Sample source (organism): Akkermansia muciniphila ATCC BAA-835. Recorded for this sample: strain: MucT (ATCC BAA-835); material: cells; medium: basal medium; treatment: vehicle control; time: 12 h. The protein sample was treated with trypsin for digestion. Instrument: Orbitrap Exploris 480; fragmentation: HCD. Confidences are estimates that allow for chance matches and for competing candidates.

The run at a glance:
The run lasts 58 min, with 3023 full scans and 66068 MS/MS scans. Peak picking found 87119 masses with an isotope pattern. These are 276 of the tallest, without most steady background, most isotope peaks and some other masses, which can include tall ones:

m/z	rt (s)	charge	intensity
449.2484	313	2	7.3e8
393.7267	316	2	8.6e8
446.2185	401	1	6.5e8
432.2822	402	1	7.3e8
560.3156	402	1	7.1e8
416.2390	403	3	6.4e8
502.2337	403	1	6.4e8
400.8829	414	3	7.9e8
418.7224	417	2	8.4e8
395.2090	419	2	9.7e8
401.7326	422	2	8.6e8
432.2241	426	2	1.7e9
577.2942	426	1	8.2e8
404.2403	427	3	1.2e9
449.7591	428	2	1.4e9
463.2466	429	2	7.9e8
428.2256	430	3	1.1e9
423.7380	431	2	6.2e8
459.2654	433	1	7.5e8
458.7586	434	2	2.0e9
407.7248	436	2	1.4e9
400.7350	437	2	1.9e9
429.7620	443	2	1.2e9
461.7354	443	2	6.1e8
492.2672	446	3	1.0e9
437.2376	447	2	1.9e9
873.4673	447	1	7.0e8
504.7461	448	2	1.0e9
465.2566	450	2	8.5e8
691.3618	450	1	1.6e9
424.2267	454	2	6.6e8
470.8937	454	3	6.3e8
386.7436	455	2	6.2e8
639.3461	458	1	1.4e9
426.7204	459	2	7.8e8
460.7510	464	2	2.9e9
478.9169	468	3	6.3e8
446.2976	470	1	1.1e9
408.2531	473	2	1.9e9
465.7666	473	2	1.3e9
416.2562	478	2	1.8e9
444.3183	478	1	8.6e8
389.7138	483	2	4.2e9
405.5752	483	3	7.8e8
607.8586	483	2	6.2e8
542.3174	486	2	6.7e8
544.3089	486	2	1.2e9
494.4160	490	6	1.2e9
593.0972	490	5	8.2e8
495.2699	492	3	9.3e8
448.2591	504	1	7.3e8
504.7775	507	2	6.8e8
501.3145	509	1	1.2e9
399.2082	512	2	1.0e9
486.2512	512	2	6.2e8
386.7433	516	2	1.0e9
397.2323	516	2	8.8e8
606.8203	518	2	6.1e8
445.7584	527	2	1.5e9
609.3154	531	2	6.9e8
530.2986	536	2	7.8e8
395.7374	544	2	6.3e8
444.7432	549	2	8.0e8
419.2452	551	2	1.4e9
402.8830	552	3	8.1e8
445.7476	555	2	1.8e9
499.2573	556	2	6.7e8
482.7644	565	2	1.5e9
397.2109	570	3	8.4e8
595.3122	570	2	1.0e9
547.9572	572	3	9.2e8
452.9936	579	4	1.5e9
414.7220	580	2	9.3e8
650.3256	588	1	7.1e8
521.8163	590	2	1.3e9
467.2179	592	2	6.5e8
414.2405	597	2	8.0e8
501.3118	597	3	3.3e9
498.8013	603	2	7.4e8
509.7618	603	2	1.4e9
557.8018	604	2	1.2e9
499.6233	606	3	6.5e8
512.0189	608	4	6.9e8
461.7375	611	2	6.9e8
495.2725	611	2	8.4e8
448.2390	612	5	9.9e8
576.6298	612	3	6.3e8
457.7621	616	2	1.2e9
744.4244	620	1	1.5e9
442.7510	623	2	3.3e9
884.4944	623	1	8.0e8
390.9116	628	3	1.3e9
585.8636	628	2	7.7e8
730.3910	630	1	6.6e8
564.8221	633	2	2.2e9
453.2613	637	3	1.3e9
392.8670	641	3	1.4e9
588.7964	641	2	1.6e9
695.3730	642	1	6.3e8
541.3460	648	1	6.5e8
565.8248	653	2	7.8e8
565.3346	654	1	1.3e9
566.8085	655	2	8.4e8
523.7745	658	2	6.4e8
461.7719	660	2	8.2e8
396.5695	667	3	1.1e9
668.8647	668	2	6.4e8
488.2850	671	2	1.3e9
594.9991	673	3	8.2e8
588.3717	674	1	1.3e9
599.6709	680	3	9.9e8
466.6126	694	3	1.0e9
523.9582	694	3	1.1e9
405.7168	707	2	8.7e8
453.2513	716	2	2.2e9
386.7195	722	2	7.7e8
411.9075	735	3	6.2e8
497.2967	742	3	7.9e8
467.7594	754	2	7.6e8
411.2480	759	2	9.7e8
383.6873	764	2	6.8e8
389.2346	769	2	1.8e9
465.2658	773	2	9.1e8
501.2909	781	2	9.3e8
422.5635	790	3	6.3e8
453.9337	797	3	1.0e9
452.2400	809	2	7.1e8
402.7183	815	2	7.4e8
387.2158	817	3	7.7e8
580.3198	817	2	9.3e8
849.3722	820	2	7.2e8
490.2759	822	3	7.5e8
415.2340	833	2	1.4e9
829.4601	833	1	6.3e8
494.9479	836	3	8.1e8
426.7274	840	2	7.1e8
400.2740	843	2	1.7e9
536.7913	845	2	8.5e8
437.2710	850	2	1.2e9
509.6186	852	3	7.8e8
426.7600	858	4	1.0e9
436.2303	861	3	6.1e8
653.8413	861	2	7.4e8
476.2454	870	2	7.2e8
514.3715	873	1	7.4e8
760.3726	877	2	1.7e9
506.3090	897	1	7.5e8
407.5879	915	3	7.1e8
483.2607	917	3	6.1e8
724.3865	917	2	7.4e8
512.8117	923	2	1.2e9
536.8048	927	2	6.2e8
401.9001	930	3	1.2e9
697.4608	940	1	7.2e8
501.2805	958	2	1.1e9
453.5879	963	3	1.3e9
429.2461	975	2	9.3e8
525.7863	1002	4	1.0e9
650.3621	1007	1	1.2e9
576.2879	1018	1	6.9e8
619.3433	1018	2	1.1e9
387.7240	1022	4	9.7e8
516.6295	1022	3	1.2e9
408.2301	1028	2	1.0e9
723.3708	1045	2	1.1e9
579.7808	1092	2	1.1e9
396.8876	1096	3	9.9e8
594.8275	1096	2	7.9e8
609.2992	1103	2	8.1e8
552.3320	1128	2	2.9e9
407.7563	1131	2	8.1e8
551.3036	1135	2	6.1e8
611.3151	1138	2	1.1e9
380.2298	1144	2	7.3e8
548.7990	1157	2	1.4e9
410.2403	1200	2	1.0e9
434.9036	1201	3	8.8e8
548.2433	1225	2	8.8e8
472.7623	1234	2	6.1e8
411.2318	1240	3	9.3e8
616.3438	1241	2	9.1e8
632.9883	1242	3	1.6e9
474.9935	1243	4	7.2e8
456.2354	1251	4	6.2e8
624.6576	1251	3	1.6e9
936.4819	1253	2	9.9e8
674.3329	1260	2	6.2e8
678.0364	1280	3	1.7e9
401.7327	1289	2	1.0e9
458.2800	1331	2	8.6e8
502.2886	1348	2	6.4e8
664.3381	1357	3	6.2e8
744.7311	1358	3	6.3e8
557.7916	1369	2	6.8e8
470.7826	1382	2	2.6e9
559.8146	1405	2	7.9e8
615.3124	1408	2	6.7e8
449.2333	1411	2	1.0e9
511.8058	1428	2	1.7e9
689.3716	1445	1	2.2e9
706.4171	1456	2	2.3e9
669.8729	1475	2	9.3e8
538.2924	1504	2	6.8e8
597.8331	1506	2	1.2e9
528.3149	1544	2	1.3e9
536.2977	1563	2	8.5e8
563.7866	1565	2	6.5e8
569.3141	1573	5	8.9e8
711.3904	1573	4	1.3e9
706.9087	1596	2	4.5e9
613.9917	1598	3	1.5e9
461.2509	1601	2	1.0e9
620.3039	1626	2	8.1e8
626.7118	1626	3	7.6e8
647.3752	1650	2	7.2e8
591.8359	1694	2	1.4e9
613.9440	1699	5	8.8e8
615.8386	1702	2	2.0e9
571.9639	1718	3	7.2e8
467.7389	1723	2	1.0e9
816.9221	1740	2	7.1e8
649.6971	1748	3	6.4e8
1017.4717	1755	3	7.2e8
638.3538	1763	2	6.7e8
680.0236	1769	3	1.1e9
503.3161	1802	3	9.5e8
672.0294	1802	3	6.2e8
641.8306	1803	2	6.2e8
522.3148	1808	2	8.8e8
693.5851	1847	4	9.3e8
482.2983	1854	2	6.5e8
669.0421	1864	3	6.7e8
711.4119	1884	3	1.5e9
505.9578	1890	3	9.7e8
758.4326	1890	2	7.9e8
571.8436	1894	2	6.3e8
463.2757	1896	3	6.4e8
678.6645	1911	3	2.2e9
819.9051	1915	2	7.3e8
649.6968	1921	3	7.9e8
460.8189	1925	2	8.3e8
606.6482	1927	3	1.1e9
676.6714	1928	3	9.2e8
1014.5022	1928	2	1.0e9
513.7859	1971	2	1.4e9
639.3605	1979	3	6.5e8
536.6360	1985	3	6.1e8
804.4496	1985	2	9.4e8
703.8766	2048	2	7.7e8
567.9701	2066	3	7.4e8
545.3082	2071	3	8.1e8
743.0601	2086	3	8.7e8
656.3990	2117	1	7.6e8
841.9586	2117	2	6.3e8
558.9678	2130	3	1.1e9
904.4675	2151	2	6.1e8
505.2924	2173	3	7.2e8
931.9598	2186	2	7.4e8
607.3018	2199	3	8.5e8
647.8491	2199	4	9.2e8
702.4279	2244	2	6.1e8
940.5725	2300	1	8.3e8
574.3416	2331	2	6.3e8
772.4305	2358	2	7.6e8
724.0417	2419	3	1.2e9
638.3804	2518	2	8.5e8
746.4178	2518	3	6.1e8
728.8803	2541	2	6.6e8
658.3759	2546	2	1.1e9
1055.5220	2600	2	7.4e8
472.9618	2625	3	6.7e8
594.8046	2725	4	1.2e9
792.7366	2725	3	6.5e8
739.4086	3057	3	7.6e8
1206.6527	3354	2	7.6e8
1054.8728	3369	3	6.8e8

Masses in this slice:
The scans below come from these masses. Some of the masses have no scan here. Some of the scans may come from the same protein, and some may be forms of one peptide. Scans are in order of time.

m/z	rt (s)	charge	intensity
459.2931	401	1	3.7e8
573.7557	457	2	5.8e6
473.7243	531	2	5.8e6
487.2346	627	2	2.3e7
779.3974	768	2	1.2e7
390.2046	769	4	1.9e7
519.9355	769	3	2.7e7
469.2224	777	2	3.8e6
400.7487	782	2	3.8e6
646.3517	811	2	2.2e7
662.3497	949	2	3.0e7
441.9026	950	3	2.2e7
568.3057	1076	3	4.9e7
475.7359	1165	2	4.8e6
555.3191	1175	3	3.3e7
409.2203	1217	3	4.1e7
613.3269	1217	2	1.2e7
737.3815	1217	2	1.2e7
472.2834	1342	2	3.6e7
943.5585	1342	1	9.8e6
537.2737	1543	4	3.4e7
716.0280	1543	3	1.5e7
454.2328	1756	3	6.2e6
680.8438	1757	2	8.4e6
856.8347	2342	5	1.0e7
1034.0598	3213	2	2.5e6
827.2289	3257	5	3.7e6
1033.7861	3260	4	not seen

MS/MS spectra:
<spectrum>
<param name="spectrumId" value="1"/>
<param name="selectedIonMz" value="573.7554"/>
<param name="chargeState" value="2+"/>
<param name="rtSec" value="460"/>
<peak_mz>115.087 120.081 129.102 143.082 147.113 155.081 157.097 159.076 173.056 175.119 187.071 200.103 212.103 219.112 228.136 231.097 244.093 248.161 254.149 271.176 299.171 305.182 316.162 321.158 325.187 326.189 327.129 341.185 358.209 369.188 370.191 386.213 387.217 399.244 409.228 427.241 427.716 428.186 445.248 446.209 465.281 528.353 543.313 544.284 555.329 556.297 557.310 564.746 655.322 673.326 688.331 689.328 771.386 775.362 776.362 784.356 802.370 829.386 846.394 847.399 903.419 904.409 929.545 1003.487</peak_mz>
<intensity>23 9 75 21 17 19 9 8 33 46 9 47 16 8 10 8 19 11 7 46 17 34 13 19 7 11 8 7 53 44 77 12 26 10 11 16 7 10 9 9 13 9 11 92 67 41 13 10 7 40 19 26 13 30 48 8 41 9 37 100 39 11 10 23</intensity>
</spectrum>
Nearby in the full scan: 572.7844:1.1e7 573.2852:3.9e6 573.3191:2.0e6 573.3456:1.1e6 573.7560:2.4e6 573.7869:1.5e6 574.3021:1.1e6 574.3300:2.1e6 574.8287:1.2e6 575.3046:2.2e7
Best match: DGATEEPNGTR
Conf.: 0.99
Source protein: DNA topoisomerase (ATP-hydrolyzing) (Amuc_1194, B2URD4)
Interpreted peaks: y5 (544.284); y1 (175.119); y7 (802.370); y6 (673.326); y8 (903.419); b2 (173.056); b3 (244.093); y3-17 (316.162); prec-18^2 (564.746); b4-18 (327.129); y7-18 (784.356); y6-18 (655.322)
Probable co-eluting peptide: AAGVASGSGEPNK (2+, m/z 572.78): b2 (143.082); y1 (147.113); b3 (200.103); b4 (299.171); y3 (358.209); y7 (688.331); y8 (775.362); y9 (846.394)

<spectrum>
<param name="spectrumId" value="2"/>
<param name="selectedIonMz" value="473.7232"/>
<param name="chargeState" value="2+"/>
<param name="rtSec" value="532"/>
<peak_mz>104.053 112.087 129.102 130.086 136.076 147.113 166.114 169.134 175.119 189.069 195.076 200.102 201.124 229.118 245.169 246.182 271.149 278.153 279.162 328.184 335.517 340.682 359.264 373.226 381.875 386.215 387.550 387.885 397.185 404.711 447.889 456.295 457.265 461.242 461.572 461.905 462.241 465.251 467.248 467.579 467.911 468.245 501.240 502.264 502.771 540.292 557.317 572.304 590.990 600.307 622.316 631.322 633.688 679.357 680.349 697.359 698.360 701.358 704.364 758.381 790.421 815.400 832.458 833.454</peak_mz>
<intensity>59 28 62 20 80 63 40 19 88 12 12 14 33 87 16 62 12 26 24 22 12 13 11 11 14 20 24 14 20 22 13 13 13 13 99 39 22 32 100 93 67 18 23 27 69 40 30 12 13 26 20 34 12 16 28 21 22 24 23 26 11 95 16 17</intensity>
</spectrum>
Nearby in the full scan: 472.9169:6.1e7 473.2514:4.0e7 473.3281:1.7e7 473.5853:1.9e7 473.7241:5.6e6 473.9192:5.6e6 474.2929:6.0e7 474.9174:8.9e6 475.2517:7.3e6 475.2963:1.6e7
Best match: MGGTVDNPR
Conf.: 0.99
Source protein: Outer membrane autotransporter barrel domain protein (Amuc_1283, B2URM3)
Interpreted peaks: y8 (815.400); y1 (175.119); imm(M) (104.053); imm(R-17) (112.087); y7 (758.381); y5 (600.307); y6 (701.358); y4 (501.240); y3 (386.215); b2 (189.069)

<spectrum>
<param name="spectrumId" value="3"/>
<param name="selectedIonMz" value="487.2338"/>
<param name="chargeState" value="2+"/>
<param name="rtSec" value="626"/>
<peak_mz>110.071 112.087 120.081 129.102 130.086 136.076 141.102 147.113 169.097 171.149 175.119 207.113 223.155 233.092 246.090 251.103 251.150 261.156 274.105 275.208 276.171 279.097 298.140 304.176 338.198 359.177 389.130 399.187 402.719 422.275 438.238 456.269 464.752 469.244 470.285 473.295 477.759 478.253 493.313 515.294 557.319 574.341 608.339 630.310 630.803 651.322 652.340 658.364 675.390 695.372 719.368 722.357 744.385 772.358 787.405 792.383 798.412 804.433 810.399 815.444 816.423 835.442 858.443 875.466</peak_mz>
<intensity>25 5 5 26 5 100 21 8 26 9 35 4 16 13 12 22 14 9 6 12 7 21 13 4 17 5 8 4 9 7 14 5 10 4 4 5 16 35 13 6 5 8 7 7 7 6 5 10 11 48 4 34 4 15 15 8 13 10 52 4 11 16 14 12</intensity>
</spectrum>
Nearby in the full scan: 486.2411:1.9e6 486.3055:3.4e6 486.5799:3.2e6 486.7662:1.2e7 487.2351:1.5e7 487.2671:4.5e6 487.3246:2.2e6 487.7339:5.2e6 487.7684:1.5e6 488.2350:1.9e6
Best match: YDSDAFKK
Conf.: 0.99
Source protein: DNA topoisomerase (ATP-hydrolyzing) (Amuc_1194, B2URD4)
Interpreted peaks: imm(Y) (136.076); y7 (810.399); y6 (695.372); y1-18 (129.102); a2 (251.103); b2 (279.097); y4 (493.313); y2 (275.208); DSDA internal (389.130); y1 (147.113); y7-18 (792.383); y3 (422.275); y5 (608.339); SDA internal (274.105); y1-17 (130.086); imm(F) (120.081)

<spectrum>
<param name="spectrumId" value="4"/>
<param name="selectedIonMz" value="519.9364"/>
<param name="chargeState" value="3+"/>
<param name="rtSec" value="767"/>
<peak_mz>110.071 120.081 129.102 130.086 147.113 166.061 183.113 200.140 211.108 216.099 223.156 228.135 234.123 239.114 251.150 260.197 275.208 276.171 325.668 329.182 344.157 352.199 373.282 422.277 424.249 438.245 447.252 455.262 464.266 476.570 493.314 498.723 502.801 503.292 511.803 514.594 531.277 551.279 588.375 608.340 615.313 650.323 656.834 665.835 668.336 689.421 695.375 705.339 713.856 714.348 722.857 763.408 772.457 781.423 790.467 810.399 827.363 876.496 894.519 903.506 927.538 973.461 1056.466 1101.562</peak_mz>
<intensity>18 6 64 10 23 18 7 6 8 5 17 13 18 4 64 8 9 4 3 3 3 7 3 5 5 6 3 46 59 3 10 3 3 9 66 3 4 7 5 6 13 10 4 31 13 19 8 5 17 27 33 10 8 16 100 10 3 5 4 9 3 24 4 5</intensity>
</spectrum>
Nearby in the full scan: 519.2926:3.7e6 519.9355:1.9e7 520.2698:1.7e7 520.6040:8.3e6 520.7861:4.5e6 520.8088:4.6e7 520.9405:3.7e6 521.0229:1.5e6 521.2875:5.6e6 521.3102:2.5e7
Against scan 3, this peptide measures about 584.33 Da heavier. The peaks in common include that scan's y1, y2, y3, y4, y5, y6 and y7.
Best match: INTGAKYDSDAFKK
Conf.: 0.99
Source protein: DNA topoisomerase (ATP-hydrolyzing) (Amuc_1194, B2URD4)
Interpreted peaks: y1-18 (129.102); y13^2 (722.857); y12^2 (665.835); y13-17^2 (714.348); y8 (973.461); y1 (147.113); y13-18^2 (713.856); y11^2 (615.313); b2 (228.135); y1-17 (130.086); y7 (810.399); y4 (493.314); y2 (275.208); y6 (695.375); b2-17 (211.108); y9^2 (551.279); imm(F) (120.081); a2 (200.140); y5 (608.340); y3 (422.277); y9 (1101.562); y12-18^2 (656.834); NTGA internal (344.157); b3 (329.182)
Probable co-eluting peptide: LHTTSQLLK (2+, m/z 520.81): b2 (251.150); y2 (260.197); b3 (352.199); y3 (373.282); y5 (588.375); b6 (668.336); y6 (689.421); b7 (781.423); y7 (790.467)

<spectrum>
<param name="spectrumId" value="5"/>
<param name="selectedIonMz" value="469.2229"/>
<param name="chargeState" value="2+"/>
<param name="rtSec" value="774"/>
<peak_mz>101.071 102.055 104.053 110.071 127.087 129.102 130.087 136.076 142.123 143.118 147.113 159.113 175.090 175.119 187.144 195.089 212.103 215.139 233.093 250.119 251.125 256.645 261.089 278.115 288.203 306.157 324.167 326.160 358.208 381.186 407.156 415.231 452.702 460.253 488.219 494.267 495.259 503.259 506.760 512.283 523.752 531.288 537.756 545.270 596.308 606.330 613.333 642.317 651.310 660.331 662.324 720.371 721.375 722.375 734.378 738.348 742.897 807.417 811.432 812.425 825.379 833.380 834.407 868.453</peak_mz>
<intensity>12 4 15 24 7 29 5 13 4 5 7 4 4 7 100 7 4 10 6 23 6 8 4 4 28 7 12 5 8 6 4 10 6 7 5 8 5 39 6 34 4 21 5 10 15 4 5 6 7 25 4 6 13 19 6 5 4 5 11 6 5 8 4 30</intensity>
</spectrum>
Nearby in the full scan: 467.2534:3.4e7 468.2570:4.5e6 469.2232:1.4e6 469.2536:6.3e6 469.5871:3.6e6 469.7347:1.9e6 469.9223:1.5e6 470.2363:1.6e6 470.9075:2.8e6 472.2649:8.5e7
Best match: NYEAGDIR
Conf.: 0.99
Source protein: DNA topoisomerase (ATP-hydrolyzing) (Amuc_1194, B2URD4)
Interpreted peaks: y2 (288.203); y6 (660.331); a2 (250.119); y5 (531.288); imm(Y) (136.076); y1 (175.119); y4 (460.253); y6-18 (642.317); imm(E) (102.055); b2-17 (261.089); b2 (278.115); b3 (407.156)
Probable co-eluting peptide: TISVHGPTTPGPNK (3+, m/z 469.25): y1 (147.113); b2 (215.139); y3 (358.208); y4 (415.231); y5 (512.283); y6 (613.333); y8 (811.432); y9 (868.453)

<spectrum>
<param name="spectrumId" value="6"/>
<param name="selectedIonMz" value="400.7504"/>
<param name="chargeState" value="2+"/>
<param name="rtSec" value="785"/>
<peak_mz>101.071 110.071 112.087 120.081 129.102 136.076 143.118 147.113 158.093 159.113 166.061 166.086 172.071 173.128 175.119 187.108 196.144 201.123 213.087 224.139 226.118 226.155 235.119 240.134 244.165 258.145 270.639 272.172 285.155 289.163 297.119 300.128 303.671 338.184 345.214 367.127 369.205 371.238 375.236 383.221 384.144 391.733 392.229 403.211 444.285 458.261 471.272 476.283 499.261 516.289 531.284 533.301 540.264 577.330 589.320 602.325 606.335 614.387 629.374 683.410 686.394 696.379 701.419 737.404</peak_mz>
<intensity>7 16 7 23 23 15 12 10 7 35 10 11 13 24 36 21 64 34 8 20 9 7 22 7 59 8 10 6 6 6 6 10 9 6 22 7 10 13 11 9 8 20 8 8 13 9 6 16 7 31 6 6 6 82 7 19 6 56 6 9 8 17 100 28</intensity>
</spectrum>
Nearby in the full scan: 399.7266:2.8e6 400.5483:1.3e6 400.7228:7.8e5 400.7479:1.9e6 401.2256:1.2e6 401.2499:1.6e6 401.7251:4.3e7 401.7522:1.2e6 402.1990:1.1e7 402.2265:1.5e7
Best match: VSGIVTPK
Conf.: 0.99
Source protein: Outer membrane autotransporter barrel domain protein (Amuc_1283, B2URM3)
Interpreted peaks: y7 (701.419); y2 (244.165); y6 (614.387); a2 (159.113); y1-18 (129.102); y3 (345.214); b2 (187.108); y4 (444.285); y1 (147.113); b3-18 (226.118); y7-18 (683.410); SGI internal (258.145); y2-18 (226.155); SGI-18 internal (240.134)

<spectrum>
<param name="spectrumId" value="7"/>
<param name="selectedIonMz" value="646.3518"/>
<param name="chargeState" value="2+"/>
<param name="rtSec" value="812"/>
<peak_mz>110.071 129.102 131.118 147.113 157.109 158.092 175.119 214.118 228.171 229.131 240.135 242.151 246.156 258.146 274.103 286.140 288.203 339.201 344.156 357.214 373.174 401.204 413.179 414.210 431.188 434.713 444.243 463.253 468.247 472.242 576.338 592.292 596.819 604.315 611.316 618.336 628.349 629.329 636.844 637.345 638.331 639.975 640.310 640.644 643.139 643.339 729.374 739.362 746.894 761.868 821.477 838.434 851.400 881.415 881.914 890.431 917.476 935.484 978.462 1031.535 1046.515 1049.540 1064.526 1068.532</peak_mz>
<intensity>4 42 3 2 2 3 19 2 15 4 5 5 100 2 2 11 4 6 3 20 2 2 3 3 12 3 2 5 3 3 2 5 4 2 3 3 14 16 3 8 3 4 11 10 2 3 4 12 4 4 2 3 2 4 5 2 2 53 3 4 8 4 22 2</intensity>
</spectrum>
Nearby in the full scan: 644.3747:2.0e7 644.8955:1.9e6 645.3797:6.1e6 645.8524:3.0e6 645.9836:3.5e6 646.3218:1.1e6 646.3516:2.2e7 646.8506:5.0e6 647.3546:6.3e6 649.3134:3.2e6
Best match: VKEPVFESQTK
Conf.: 0.99
Source protein: DNA topoisomerase (ATP-hydrolyzing) (Amuc_1194, B2URD4)
Interpreted peaks: y8 (935.484); y1-18 (129.102); y9 (1064.526); b3 (357.214); b2 (228.171); y6 (739.362); prec-18^2 (637.345); y9-18 (1046.515); b3-18 (339.201); y5 (592.292); y4 (463.253); y10^2 (596.819); y8^2 (468.247); y7 (838.434); y1 (147.113); y8-18 (917.476)

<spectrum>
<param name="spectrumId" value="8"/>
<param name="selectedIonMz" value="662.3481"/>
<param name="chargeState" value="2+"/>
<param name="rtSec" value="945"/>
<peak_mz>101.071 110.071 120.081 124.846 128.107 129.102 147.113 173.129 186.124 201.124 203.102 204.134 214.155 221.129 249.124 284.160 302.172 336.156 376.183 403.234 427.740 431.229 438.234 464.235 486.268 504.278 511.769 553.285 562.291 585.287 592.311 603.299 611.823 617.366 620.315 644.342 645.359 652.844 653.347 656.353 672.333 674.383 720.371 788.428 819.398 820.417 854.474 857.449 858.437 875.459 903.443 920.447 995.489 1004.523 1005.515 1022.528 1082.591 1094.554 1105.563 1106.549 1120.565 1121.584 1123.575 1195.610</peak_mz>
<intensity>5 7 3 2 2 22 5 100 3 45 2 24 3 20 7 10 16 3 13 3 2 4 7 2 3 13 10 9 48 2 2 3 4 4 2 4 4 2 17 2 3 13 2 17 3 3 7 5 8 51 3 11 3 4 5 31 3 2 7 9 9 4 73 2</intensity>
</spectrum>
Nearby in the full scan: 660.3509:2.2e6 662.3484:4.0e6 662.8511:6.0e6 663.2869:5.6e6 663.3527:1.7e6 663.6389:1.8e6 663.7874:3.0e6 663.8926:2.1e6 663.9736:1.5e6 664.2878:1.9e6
Best match: TVTFSNGLKGDGK
Conf.: 0.99
Source protein: Outer membrane autotransporter barrel domain protein (Amuc_1283, B2URM3)
Interpreted peaks: a2 (173.129); y11 (1123.575); y9 (875.459); y11^2 (562.291); b2 (201.124); y10 (1022.528); y2 (204.134); y1-18 (129.102); TF-28 internal (221.129); y8 (788.428); prec-18^2 (653.347); b3 (302.172); y5 (504.278); y7 (674.383); y4 (376.183); b3-18 (284.160); y10^2 (511.769); y11-18^2 (553.285); y11-17 (1106.549); b11 (1120.565); y9-17 (858.437); TF internal (249.124); y9^2 (438.234); y11-18 (1105.563); y9-18 (857.449); y1 (147.113); b4-18 (431.229); y6 (617.366); y12^2 (611.823); y10-18 (1004.523); imm(F) (120.081); TFS internal (336.156); y5-18 (486.268); y2-18 (186.124); b8 (820.417)

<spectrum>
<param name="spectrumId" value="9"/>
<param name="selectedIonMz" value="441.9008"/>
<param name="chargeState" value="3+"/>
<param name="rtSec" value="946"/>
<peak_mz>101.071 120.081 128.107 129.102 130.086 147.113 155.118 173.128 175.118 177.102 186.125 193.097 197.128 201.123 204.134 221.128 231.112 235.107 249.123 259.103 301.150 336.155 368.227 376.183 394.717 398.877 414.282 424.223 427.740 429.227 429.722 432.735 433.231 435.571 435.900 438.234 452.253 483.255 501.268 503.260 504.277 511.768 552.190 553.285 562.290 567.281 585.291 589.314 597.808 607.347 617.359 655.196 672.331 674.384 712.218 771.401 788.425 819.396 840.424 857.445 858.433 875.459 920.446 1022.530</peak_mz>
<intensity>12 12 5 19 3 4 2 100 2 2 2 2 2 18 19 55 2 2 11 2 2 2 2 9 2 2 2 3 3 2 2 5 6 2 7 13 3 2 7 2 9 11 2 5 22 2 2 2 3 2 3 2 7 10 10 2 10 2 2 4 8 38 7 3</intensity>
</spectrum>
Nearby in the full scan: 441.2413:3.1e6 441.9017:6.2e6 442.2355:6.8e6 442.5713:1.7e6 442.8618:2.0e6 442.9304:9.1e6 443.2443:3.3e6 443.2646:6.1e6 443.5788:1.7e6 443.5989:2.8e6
Same neutral mass as scan 8, in a different charge state and at about the same time. Shared peaks include that scan's y6, y7, y8, y9, y9^2, y10, y10^2 and y11^2.
Best match: TVTFSNGLKGDGK
Conf.: 0.99
Source protein: Outer membrane autotransporter barrel domain protein (Amuc_1283, B2URM3)
Interpreted peaks: a2 (173.128); TF-28 internal (221.128); y9 (875.459); y11^2 (562.290); y2 (204.134); y1-18 (129.102); b2 (201.123); y9^2 (438.234); imm(F) (120.081); y10^2 (511.768); TF internal (249.123); y7 (674.384); y8 (788.425); y5 (504.277); y4 (376.183); y9-17 (858.433); prec-18^3 (435.900); y11-18^2 (553.285); y1 (147.113); y9-18 (857.445); y1-17 (130.086); y6 (617.359); y10 (1022.530); TFS internal (336.155); y8-17 (771.401); y8^2 (394.717); y9-18^2 (429.227); y2-18 (186.125); SNG internal (259.103); TF-18 internal (231.112); y9-17^2 (429.722); FS internal (235.107); y10-17^2 (503.260); y3-18 (301.150)

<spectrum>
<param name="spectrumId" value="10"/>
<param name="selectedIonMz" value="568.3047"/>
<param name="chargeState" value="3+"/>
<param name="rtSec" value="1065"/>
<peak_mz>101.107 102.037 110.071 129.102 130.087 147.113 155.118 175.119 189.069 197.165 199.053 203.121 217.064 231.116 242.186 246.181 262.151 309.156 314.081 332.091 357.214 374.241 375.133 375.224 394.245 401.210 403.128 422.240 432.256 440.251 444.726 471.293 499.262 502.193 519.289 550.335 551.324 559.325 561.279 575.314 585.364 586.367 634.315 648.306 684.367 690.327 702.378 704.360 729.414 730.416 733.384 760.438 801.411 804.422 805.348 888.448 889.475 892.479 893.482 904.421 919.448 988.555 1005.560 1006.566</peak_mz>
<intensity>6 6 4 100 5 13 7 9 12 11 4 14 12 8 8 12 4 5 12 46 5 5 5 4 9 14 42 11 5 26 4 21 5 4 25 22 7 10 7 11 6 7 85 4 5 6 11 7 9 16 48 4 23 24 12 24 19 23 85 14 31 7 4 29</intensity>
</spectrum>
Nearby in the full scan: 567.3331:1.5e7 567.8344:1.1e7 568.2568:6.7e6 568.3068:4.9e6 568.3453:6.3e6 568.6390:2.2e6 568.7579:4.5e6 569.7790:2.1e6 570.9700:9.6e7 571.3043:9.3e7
Best match: TKLGSNTISPEGETIR
Conf.: 0.90
Source protein: DNA topoisomerase (ATP-hydrolyzing) (Amuc_1194, B2URD4)
Interpreted peaks: y8 (888.448); y7 (801.411); y7^2 (401.210); y5 (575.314); b7 (702.378); y1 (175.119); y6 (704.360); imm(K) (101.107); b7-18 (684.367); y8^2 (444.726)
Probable co-eluting peptide: KIYGSPIEVK (2+, m/z 567.33): y1 (147.113); b2 (242.186); y2 (246.181); y3 (375.224); y5 (585.364); y7 (729.414); y8 (892.479); y9 (1005.560)

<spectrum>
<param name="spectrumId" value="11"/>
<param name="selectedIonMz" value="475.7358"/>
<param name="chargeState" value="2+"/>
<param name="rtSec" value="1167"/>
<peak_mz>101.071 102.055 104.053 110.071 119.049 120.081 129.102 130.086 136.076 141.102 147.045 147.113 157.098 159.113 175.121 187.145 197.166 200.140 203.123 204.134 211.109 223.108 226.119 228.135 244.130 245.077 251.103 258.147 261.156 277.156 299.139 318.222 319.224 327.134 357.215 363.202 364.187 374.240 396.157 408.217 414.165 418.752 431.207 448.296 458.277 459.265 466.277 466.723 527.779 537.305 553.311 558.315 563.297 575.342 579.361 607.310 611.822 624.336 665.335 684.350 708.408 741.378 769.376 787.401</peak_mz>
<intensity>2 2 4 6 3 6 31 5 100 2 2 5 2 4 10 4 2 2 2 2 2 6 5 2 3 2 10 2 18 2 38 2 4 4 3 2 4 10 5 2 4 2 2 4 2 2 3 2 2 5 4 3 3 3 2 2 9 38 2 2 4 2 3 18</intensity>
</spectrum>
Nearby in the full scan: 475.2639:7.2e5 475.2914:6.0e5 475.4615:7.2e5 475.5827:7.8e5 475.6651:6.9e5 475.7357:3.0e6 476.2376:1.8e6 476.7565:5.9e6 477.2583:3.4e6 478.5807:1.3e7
Best match: YYSYLNK
Conf.: 0.99
Source protein: DNA topoisomerase (ATP-hydrolyzing) (Amuc_1194, B2URD4)
Interpreted peaks: imm(Y) (136.076); a2 (299.139); y5 (624.336); y1-18 (129.102); y6 (787.401); y2 (261.156); YS internal (251.103); y3 (374.240); YS-28 internal (223.108); y4 (537.305); b3-18 (396.157); y1 (147.113); y1-17 (130.086); SYL internal (364.187); b2 (327.134); b3 (414.165); y2-17 (244.130); y3-17 (357.215); LN internal (228.135); YL internal (277.156); LN-28 internal (200.140); y5-17 (607.310)

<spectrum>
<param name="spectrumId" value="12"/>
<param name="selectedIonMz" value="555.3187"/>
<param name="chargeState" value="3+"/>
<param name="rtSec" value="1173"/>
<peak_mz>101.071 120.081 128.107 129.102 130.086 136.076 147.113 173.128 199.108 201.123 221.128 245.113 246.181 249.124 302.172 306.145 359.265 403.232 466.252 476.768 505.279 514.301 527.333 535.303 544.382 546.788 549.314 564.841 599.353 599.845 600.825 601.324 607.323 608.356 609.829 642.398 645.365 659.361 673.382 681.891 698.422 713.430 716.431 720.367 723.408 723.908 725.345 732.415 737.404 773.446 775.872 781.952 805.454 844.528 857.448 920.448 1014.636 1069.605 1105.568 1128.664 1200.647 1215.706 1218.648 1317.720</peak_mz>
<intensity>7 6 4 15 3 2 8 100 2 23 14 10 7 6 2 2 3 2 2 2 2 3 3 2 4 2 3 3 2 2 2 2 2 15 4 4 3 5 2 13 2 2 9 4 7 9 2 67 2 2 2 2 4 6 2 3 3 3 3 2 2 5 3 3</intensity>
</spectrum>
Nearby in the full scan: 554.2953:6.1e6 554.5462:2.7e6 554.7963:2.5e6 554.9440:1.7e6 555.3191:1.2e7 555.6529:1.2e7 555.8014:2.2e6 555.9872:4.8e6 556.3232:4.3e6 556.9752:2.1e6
Relative to scan 8, this peptide measures about 340.25 Da heavier. The peaks in common include that scan's b2, b3 and y1. Shifted by that mass: scan 8's y2 to 544.382 (y5 here), y4 to 716.431 (y7 here), y5 to 844.528 (y8 here), y7 to 1014.636 (y10 here), y8 to 1128.664 (y11 here).
Best match: TVTFSNGLKGDGKLVK
Conf.: 0.99
Source protein: Outer membrane autotransporter barrel domain protein (Amuc_1283, B2URM3)
Interpreted peaks: a2 (173.128); y14^2 (732.415); b2 (201.123); y12^2 (608.356); y1-18 (129.102); TF-28 internal (221.128); y13^2 (681.891); y7 (716.431); y14-17^2 (723.908); y1 (147.113); y2 (246.181); y14-18^2 (723.408); y8 (844.528); TF internal (249.124); imm(F) (120.081); y12 (1215.706); y5 (544.382); prec-18^3 (549.314); y3 (359.265); y1-17 (130.086); y11^2 (564.841); y10 (1014.636); y12-17^2 (599.845); y15^2 (781.952); y12-18^2 (599.353); b9-17^2 (466.252); y13-17^2 (673.382); y7-18 (698.422); y11 (1128.664); b3 (302.172)

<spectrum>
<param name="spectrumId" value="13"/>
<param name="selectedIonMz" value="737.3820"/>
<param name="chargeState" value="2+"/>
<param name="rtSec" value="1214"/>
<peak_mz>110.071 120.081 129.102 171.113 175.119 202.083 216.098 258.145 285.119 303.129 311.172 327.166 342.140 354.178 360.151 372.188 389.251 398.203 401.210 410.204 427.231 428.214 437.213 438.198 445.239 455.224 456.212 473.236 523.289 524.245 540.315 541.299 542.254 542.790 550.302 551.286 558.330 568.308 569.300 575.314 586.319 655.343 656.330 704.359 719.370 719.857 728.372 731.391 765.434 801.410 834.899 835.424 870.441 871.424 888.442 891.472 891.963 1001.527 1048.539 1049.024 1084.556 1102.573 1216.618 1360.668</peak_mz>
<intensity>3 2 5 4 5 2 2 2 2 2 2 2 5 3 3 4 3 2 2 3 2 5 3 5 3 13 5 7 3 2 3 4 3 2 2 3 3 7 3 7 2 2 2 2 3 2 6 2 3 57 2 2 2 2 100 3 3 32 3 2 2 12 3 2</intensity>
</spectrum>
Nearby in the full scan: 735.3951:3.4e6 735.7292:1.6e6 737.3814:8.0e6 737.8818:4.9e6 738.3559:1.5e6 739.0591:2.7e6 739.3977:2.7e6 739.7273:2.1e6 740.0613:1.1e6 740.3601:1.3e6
Compared with scan 10, this peptide measures about 229.14 Da lighter. Recurring here: scan 10's y1, y5, y6, y7, y7^2 and y8. Moved by the same mass: that scan's b7 to 473.236 (b5 here).
Best match: LGSNTISPEGETIR
Conf.: 0.99
Source protein: DNA topoisomerase (ATP-hydrolyzing) (Amuc_1194, B2URD4)
Interpreted peaks: y8 (888.442); y7 (801.410); y9 (1001.527); b5-18 (455.224); y10 (1102.573); y5 (575.314); b5 (473.236); b6-18 (568.308); prec-18^2 (728.372); y1 (175.119); b5-17 (456.212); b4 (372.188); b2 (171.113); GSNT internal (360.151); y3 (389.251); y11 (1216.618); b4-18 (354.178); a5 (445.239); y7^2 (401.210); SNT-18 internal (285.119); y6 (704.359); NT internal (216.098); b7-17 (656.330); b3 (258.145); b6 (586.319); y13 (1360.668); SNT internal (303.129); y10-18^2 (542.790); b7-18 (655.343); SN internal (202.083); y8-17 (871.424); y10-18 (1084.556)

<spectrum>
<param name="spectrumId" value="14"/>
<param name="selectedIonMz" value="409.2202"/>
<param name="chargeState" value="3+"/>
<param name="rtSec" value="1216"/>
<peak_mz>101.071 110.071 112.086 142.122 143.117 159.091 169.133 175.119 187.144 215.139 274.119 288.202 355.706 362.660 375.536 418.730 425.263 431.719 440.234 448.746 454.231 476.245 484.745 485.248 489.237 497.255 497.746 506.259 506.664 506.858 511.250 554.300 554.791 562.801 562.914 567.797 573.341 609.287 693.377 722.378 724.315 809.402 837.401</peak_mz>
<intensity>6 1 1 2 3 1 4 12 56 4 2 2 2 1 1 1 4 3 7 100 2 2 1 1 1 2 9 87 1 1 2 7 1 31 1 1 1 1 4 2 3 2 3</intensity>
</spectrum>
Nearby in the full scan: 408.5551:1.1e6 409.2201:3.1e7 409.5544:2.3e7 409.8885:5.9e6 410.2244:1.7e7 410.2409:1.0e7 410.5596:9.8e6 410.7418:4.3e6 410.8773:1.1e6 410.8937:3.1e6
Best match: TLDWREHIR
Conf.: 0.99
Source protein: DNA topoisomerase (ATP-hydrolyzing) (Amuc_1194, B2URD4)
Interpreted peaks: y6^2 (448.746); y7^2 (506.259); a2 (187.144); y8^2 (562.801); y1 (175.119); y7-17^2 (497.746); y6-17^2 (440.234); y4 (554.300); b2 (215.139); y3 (425.263); y5-17 (693.377); y2 (288.202); y5^2 (355.706); y7-18^2 (497.255); imm(H) (110.071); y8^3 (375.536); imm(W) (159.091); WREH internal (609.287); imm(R-17) (112.086)

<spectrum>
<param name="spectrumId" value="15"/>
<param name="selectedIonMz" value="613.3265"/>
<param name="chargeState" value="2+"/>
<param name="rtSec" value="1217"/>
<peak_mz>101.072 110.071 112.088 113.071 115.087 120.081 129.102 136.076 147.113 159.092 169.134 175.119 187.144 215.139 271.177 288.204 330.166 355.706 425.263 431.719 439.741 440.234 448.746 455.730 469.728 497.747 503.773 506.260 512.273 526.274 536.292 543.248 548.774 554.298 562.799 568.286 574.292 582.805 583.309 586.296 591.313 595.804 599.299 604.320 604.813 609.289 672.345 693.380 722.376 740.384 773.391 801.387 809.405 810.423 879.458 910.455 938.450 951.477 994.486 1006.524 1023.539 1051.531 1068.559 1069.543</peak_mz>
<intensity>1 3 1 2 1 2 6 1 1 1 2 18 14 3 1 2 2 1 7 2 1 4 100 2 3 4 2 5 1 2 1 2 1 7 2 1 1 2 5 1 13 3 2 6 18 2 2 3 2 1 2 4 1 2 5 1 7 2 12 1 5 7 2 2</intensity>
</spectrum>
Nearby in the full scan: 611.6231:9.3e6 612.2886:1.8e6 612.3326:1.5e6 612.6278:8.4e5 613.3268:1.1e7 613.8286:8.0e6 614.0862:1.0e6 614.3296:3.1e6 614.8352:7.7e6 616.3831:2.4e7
Same neutral mass as scan 14, in a different charge state and at about the same time. The peaks in common include scan 14's y1, y2, y3, y4, y5^2, y6^2, y7^2 and y8^2.
Best match: TLDWREHIR
Conf.: 0.99
Source protein: DNA topoisomerase (ATP-hydrolyzing) (Amuc_1194, B2URD4)
Interpreted peaks: y6^2 (448.746); y1 (175.119); prec-17^2 (604.813); a2 (187.144); y7-17 (994.486); b8 (1051.531); b7 (938.450); y4 (554.298); y3 (425.263); prec-18^2 (604.320); y7^2 (506.260); a8 (1023.539); y6-17 (879.458); y6-17^2 (440.234); b6 (801.387); y7-17^2 (497.747); b2 (215.139); b7^2 (469.728); imm(H) (110.071); y5-17 (693.380); b3 (330.166); b5 (672.345); y2 (288.204); WREH internal (609.289); y8^2 (562.799); b8^2 (526.274); a6 (773.391); imm(W) (159.092); imm(R-17) (112.088); y2-17 (271.177); a7 (910.455); y4-18 (536.292); y5^2 (355.706); y6-18^2 (439.741)

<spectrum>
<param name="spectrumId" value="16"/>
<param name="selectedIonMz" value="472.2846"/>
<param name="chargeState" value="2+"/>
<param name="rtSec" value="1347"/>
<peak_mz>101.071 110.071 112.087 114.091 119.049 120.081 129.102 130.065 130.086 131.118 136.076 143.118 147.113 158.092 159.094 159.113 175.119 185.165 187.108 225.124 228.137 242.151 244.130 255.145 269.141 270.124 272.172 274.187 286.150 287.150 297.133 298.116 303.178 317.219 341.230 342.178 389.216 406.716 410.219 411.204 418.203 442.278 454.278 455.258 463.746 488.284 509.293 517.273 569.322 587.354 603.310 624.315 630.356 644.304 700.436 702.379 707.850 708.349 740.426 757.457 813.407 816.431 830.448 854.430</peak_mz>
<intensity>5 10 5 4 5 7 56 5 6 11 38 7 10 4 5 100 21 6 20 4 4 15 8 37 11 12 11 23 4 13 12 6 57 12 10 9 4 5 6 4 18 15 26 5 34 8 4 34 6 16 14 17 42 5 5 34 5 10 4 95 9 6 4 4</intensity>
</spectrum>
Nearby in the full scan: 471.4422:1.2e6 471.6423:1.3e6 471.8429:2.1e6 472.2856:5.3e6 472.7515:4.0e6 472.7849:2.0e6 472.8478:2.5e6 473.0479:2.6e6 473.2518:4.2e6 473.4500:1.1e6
Best match: SVGLNGVGIK
Conf.: 0.99
Source protein: DNA topoisomerase (ATP-hydrolyzing) (Amuc_1194, B2URD4)
Interpreted peaks: a2 (159.113); y8 (757.457); y1-18 (129.102); b2 (187.108); y6 (587.354); y3 (317.219); y1 (147.113); GLNG internal (342.178); b3 (244.130); y1-17 (130.086); y7 (700.436); y8-17 (740.426)
Probable co-eluting peptide: LQVDVDVR (2+, m/z 472.26): y1 (175.119); b2 (242.151); y2 (274.187); y3 (389.216); y4 (488.284); y5 (603.310); y6 (702.379)

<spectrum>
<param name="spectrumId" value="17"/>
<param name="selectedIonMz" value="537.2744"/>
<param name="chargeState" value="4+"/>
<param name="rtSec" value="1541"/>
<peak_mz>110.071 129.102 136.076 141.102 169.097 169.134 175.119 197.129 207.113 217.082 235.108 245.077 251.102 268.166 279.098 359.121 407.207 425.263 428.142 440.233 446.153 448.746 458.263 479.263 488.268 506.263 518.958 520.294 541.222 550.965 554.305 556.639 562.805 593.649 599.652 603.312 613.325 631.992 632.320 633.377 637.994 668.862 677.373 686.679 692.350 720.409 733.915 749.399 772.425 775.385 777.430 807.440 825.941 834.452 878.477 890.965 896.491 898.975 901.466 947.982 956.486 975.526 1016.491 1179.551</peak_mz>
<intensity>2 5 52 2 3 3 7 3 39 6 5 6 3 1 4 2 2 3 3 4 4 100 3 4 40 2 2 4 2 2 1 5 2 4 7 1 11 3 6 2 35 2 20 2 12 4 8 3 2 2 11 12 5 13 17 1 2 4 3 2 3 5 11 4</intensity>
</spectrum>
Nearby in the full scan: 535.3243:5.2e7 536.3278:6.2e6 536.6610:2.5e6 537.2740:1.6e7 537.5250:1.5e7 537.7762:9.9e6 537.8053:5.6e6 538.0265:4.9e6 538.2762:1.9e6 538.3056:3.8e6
Compared with scan 14, the neutral mass is about 920.43 Da heavier. The peaks in common include scan 14's y1, y3, y4, y6^2, y7^2 and y8^2.
Best match: AYDENSIKTLDWREHIR
Conf.: 0.99
Source protein: DNA topoisomerase (ATP-hydrolyzing) (Amuc_1194, B2URD4)
Interpreted peaks: y6^2 (448.746); imm(Y) (136.076); a2 (207.113); y15^3 (637.994); y10^2 (677.373); y6-18 (878.477); y13^2 (834.452); y16^3 (692.350); y9^2 (613.325); y12^2 (777.430); y11^2 (733.915); y1 (175.119); y14^3 (599.652); DE-28 internal (217.082); DE internal (245.077); b2 (235.108); y13^3 (556.639); y13-17^2 (825.941); y14^2 (898.975); YD internal (279.098); y6-17^2 (440.233); DENS internal (446.153); y15^2 (956.486); KTLD internal (458.263); YD-28 internal (251.102); y3 (425.263); y6 (896.491); y7^2 (506.263); DEN internal (359.121); y8^2 (562.805); y10-17^2 (668.862); y15-17^2 (947.982); imm(H) (110.071); y4 (554.305)
Probable co-eluting peptide: VPASSLLMTR (2+, m/z 537.80): b2 (197.129); b3 (268.166); y3 (407.207); y4 (520.294); y5 (633.377); y6 (720.409); y7 (807.440); y9 (975.526)

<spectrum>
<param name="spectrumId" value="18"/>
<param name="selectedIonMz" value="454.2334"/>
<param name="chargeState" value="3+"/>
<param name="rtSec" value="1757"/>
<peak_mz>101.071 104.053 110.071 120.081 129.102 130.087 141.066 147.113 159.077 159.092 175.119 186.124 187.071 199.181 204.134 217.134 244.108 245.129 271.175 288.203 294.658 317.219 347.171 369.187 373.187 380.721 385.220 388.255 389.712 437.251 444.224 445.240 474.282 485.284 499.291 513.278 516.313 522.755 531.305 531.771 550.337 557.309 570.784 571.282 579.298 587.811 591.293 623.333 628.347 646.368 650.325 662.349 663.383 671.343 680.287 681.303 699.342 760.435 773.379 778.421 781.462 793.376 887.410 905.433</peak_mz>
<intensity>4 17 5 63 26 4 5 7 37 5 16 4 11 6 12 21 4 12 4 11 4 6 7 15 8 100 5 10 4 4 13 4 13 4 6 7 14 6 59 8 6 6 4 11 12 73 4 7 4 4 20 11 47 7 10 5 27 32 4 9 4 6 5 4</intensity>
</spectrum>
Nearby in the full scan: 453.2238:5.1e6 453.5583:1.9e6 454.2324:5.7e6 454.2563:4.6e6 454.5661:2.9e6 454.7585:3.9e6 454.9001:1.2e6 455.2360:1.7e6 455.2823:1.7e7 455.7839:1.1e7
Best match: DALRDQMGWIR
Conf.: 0.99
Source protein: Outer membrane autotransporter barrel domain protein (Amuc_1283, B2URM3)
Interpreted peaks: y9^2 (587.811); y4 (531.305); a2 (159.077); b6 (699.342); imm(M) (104.053); y1 (175.119); y3 (474.282); y9-17^2 (579.298); y5 (662.349); b5 (571.282); y2 (288.203); b2 (187.071); y10^2 (623.333); a6 (671.343); LRDQ internal (513.278); y8-17^2 (522.755); b8 (887.410); imm(W) (159.092); LRD internal (385.220); y2-17 (271.175); y7 (905.433); imm(Q) (101.071); y6-17 (773.379)

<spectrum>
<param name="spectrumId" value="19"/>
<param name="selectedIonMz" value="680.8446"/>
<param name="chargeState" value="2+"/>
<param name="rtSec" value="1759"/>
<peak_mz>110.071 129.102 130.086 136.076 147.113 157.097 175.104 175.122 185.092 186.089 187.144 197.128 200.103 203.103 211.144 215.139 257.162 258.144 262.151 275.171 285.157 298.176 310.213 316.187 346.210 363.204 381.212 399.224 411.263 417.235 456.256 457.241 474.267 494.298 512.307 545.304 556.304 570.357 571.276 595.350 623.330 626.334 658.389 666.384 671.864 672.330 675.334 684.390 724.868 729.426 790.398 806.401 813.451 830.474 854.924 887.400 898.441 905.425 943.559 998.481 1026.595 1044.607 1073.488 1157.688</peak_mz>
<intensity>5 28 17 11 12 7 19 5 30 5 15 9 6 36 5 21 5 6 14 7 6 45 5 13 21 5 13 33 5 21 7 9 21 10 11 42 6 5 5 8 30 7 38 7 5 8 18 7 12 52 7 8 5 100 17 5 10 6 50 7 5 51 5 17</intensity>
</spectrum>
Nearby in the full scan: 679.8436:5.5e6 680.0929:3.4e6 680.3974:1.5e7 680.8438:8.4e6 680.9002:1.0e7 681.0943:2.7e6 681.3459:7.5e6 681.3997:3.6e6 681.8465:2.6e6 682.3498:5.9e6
Same neutral mass as scan 18, in a different charge state and at about the same time. Recurring here: scan 18's b5, b8, y1, y7 and y10^2.
Best match: DALRDQMGWIR
Conf.: 0.90
Source protein: Outer membrane autotransporter barrel domain protein (Amuc_1283, B2URM3)
Interpreted peaks: y10^2 (623.330); prec-17^2 (672.330); b4 (456.256); y6 (790.398); y7 (905.425); b9 (1073.488); b5 (571.276); b8 (887.400); y1 (175.122)
Probable co-eluting peptide: TTLTLTAIAQAQK (2+, m/z 680.40): y1 (147.113); b2 (203.103); y2 (275.171); b3 (316.187); y3 (346.210); b4 (417.235); y4 (474.267); y5 (545.304); y6 (658.389); y7 (729.426); y8 (830.474); y9 (943.559); y10 (1044.607); y11 (1157.688)

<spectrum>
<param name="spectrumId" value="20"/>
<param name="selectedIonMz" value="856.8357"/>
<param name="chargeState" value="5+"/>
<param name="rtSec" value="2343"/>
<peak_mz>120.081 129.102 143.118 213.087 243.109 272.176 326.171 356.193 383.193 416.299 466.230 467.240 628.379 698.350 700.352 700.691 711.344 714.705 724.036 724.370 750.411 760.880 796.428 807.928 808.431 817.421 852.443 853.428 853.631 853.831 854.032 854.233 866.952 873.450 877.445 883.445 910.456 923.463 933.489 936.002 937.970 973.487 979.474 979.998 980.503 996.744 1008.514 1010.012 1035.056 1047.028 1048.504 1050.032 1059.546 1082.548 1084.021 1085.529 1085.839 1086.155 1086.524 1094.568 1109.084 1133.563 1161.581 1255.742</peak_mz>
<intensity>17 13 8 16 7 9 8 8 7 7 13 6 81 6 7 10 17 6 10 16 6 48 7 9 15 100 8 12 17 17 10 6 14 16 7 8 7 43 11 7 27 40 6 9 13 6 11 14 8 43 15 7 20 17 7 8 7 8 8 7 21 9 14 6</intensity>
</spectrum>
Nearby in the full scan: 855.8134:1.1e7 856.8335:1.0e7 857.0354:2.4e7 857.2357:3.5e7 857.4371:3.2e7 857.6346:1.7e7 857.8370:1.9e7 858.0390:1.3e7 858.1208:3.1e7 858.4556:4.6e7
Best match: none found

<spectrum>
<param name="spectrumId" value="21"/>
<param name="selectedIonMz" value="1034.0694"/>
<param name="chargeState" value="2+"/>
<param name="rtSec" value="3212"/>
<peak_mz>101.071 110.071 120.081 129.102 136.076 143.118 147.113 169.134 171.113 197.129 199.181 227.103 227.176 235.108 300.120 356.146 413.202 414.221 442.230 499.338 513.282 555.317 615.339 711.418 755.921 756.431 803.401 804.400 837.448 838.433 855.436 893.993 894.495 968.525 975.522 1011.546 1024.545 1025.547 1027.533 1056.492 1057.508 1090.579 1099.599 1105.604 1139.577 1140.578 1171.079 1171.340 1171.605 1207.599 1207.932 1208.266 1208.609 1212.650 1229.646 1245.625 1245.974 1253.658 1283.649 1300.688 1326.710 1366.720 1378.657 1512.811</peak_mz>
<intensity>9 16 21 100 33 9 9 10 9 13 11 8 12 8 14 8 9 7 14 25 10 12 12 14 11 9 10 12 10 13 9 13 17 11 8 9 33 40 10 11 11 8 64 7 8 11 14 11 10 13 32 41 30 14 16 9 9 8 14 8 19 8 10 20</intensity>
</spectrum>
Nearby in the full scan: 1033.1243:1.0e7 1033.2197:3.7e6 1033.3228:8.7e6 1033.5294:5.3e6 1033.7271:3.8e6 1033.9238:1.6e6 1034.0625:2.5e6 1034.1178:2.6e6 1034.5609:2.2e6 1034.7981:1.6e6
Best match: AGAELLWNLPGDLAADSILK
Conf.: 0.90
Source protein: Outer membrane autotransporter barrel domain protein (Amuc_1283, B2URM3)
Interpreted peaks: y1-18 (129.102); y11 (1099.599); prec-17^2 (1025.547); y14 (1512.811); y13 (1326.710); b5 (442.230); b6 (555.317); b9 (968.525); a2 (101.071); y1 (147.113); b8 (855.436)

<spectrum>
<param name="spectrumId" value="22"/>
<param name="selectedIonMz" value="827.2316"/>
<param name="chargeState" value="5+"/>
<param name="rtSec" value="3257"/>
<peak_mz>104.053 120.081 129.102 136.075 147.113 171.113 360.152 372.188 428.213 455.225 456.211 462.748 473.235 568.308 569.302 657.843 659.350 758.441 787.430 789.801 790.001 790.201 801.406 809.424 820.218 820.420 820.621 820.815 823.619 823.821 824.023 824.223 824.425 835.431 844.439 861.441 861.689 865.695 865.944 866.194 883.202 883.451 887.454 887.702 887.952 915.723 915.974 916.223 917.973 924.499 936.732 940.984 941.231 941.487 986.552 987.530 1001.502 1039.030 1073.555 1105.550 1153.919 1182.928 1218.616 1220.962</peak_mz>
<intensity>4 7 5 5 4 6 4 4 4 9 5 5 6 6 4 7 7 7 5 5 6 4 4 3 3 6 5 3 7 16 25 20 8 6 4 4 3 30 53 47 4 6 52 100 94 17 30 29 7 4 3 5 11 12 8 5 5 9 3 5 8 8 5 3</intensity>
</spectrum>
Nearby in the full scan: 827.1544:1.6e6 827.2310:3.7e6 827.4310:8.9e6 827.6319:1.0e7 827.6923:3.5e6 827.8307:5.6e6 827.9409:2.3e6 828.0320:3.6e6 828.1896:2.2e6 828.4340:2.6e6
Compared with scan 13, the neutral mass is about 2658.37 Da heavier. Recurring here: that scan's b2, b4 and b5.
Best match: LGSNTISPEGETIRTFVGNFIARELDNYLHKNPETAK
Conf.: 0.90
Source protein: DNA topoisomerase (ATP-hydrolyzing) (Amuc_1194, B2URD4)
Interpreted peaks: prec-17^5 iso1 (824.023); prec-17^5 iso2 (824.223); prec-17^5 (823.821); b5-18 (455.225); y31^3 (1182.928); prec-17^5 iso3 (824.425); y30^3 (1153.919); imm(F) (120.081); prec-18^5 (823.619); y11^2 (657.843); b6-18 (568.308); b2 (171.113); b5 (473.235); y16-18^2 (940.984); imm(Y) (136.075); y7 (787.430); y1-18 (129.102); y8^2 (462.748); b5-17 (456.211); y1 (147.113); b4 (372.188)

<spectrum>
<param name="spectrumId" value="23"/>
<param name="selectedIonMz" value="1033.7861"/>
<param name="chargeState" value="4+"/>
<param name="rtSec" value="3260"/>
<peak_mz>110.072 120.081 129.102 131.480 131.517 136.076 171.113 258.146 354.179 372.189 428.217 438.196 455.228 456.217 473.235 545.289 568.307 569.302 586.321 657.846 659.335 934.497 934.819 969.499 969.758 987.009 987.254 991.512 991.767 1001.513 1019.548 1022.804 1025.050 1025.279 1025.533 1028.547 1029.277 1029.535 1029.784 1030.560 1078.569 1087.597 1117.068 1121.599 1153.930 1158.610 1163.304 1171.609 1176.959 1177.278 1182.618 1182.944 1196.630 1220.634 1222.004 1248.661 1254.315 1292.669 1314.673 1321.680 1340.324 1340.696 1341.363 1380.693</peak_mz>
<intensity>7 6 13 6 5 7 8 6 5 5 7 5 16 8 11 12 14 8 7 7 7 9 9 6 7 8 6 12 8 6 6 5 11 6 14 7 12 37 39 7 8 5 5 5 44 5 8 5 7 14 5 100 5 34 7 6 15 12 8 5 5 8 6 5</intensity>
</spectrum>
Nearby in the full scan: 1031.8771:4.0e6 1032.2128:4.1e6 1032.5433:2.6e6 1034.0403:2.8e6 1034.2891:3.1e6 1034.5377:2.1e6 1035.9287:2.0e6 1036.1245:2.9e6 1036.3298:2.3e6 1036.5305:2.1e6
The same neutral mass as scan 22, in a different charge state and at about the same time. Recurring here: scan 22's b2, b4, b5, y11^2, y30^3 and y31^3.
Best match: LGSNTISPEGETIRTFVGNFIARELDNYLHKNPETAK
Conf.: 0.90
Source protein: DNA topoisomerase (ATP-hydrolyzing) (Amuc_1194, B2URD4)
Interpreted peaks: y31^3 (1182.944); y30^3 (1153.930); prec-17^4 iso1 (1029.784); prec-17^4 (1029.535); y32^3 (1220.634); b5-18 (455.228); y33^3 (1254.315); b6-18 (568.307); y1-18 (129.102); prec-18^4 (1029.277); y5 (545.289); b5 (473.235); b2 (171.113); b5-17 (456.217); b6-17 (569.302); y28^3 (1078.569); y11 (1314.673); y34^4 iso1 (969.758); imm(H) (110.072); y11^2 (657.846); y6 (659.335); imm(Y) (136.076); b6 (586.321); y34^4 (969.499); imm(F) (120.081); b3 (258.146); b4 (372.189); y10-18 (1182.618); b4-18 (354.179); b32^3 (1196.630); b31^3 (1158.610)

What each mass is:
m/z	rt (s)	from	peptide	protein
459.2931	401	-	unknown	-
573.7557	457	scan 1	DGATEEPNGTR	DNA topoisomerase (ATP-hydrolyzing) (B2URD4)
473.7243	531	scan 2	MGGTVDNPR	Outer membrane autotransporter barrel domain protein (B2URM3)
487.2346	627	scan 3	YDSDAFKK	DNA topoisomerase (ATP-hydrolyzing) (B2URD4)
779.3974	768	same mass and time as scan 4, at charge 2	INTGAKYDSDAFKK	DNA topoisomerase (ATP-hydrolyzing) (B2URD4)
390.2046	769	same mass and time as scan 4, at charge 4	INTGAKYDSDAFKK	DNA topoisomerase (ATP-hydrolyzing) (B2URD4)
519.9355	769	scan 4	INTGAKYDSDAFKK	DNA topoisomerase (ATP-hydrolyzing) (B2URD4)
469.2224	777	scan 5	NYEAGDIR	DNA topoisomerase (ATP-hydrolyzing) (B2URD4)
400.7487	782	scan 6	VSGIVTPK	Outer membrane autotransporter barrel domain protein (B2URM3)
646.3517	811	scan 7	VKEPVFESQTK	DNA topoisomerase (ATP-hydrolyzing) (B2URD4)
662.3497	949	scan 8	TVTFSNGLKGDGK	Outer membrane autotransporter barrel domain protein (B2URM3)
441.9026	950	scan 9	TVTFSNGLKGDGK	Outer membrane autotransporter barrel domain protein (B2URM3)
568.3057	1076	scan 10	TKLGSNTISPEGETIR	DNA topoisomerase (ATP-hydrolyzing) (B2URD4)
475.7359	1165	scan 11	YYSYLNK	DNA topoisomerase (ATP-hydrolyzing) (B2URD4)
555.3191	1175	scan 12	TVTFSNGLKGDGKLVK	Outer membrane autotransporter barrel domain protein (B2URM3)
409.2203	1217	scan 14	TLDWREHIR	DNA topoisomerase (ATP-hydrolyzing) (B2URD4)
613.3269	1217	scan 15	TLDWREHIR	DNA topoisomerase (ATP-hydrolyzing) (B2URD4)
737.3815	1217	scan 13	LGSNTISPEGETIR	DNA topoisomerase (ATP-hydrolyzing) (B2URD4)
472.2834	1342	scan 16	SVGLNGVGIK	DNA topoisomerase (ATP-hydrolyzing) (B2URD4)
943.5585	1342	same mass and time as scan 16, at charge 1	SVGLNGVGIK	DNA topoisomerase (ATP-hydrolyzing) (B2URD4)
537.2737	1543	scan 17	AYDENSIKTLDWREHIR	DNA topoisomerase (ATP-hydrolyzing) (B2URD4)
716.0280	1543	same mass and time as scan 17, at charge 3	AYDENSIKTLDWREHIR	DNA topoisomerase (ATP-hydrolyzing) (B2URD4)
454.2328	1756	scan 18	DALRDQMGWIR	Outer membrane autotransporter barrel domain protein (B2URM3)
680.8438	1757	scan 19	DALRDQMGWIR	Outer membrane autotransporter barrel domain protein (B2URM3)
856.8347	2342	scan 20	unknown	-
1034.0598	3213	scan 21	AGAELLWNLPGDLAADSILK	Outer membrane autotransporter barrel domain protein (B2URM3)
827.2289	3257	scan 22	LGSNTISPEGETIRTFVGNFIARELDNYLHKNPETAK	DNA topoisomerase (ATP-hydrolyzing) (B2URD4)
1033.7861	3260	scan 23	LGSNTISPEGETIRTFVGNFIARELDNYLHKNPETAK	DNA topoisomerase (ATP-hydrolyzing) (B2URD4)

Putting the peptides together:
- Scans 1, 3, 4, 5, 7, 10, 11, 13, 14, 15, 16, 17, 22 and 23: 12 peptides of DNA topoisomerase (ATP-hydrolyzing) (Amuc_1194, B2URD4). These scans cover residues 2-18, 92-115, 151-161, 188-194, 283-290 and 301-350 of its 613 residues.
- Scans 2, 6, 8, 9, 12, 18, 19 and 21: 6 peptides of Outer membrane autotransporter barrel domain protein (Amuc_1283, B2URM3). These scans cover residues 773-788, 1557-1564, 2510-2518, 2648-2667 and 2705-2715 of its 3015 residues.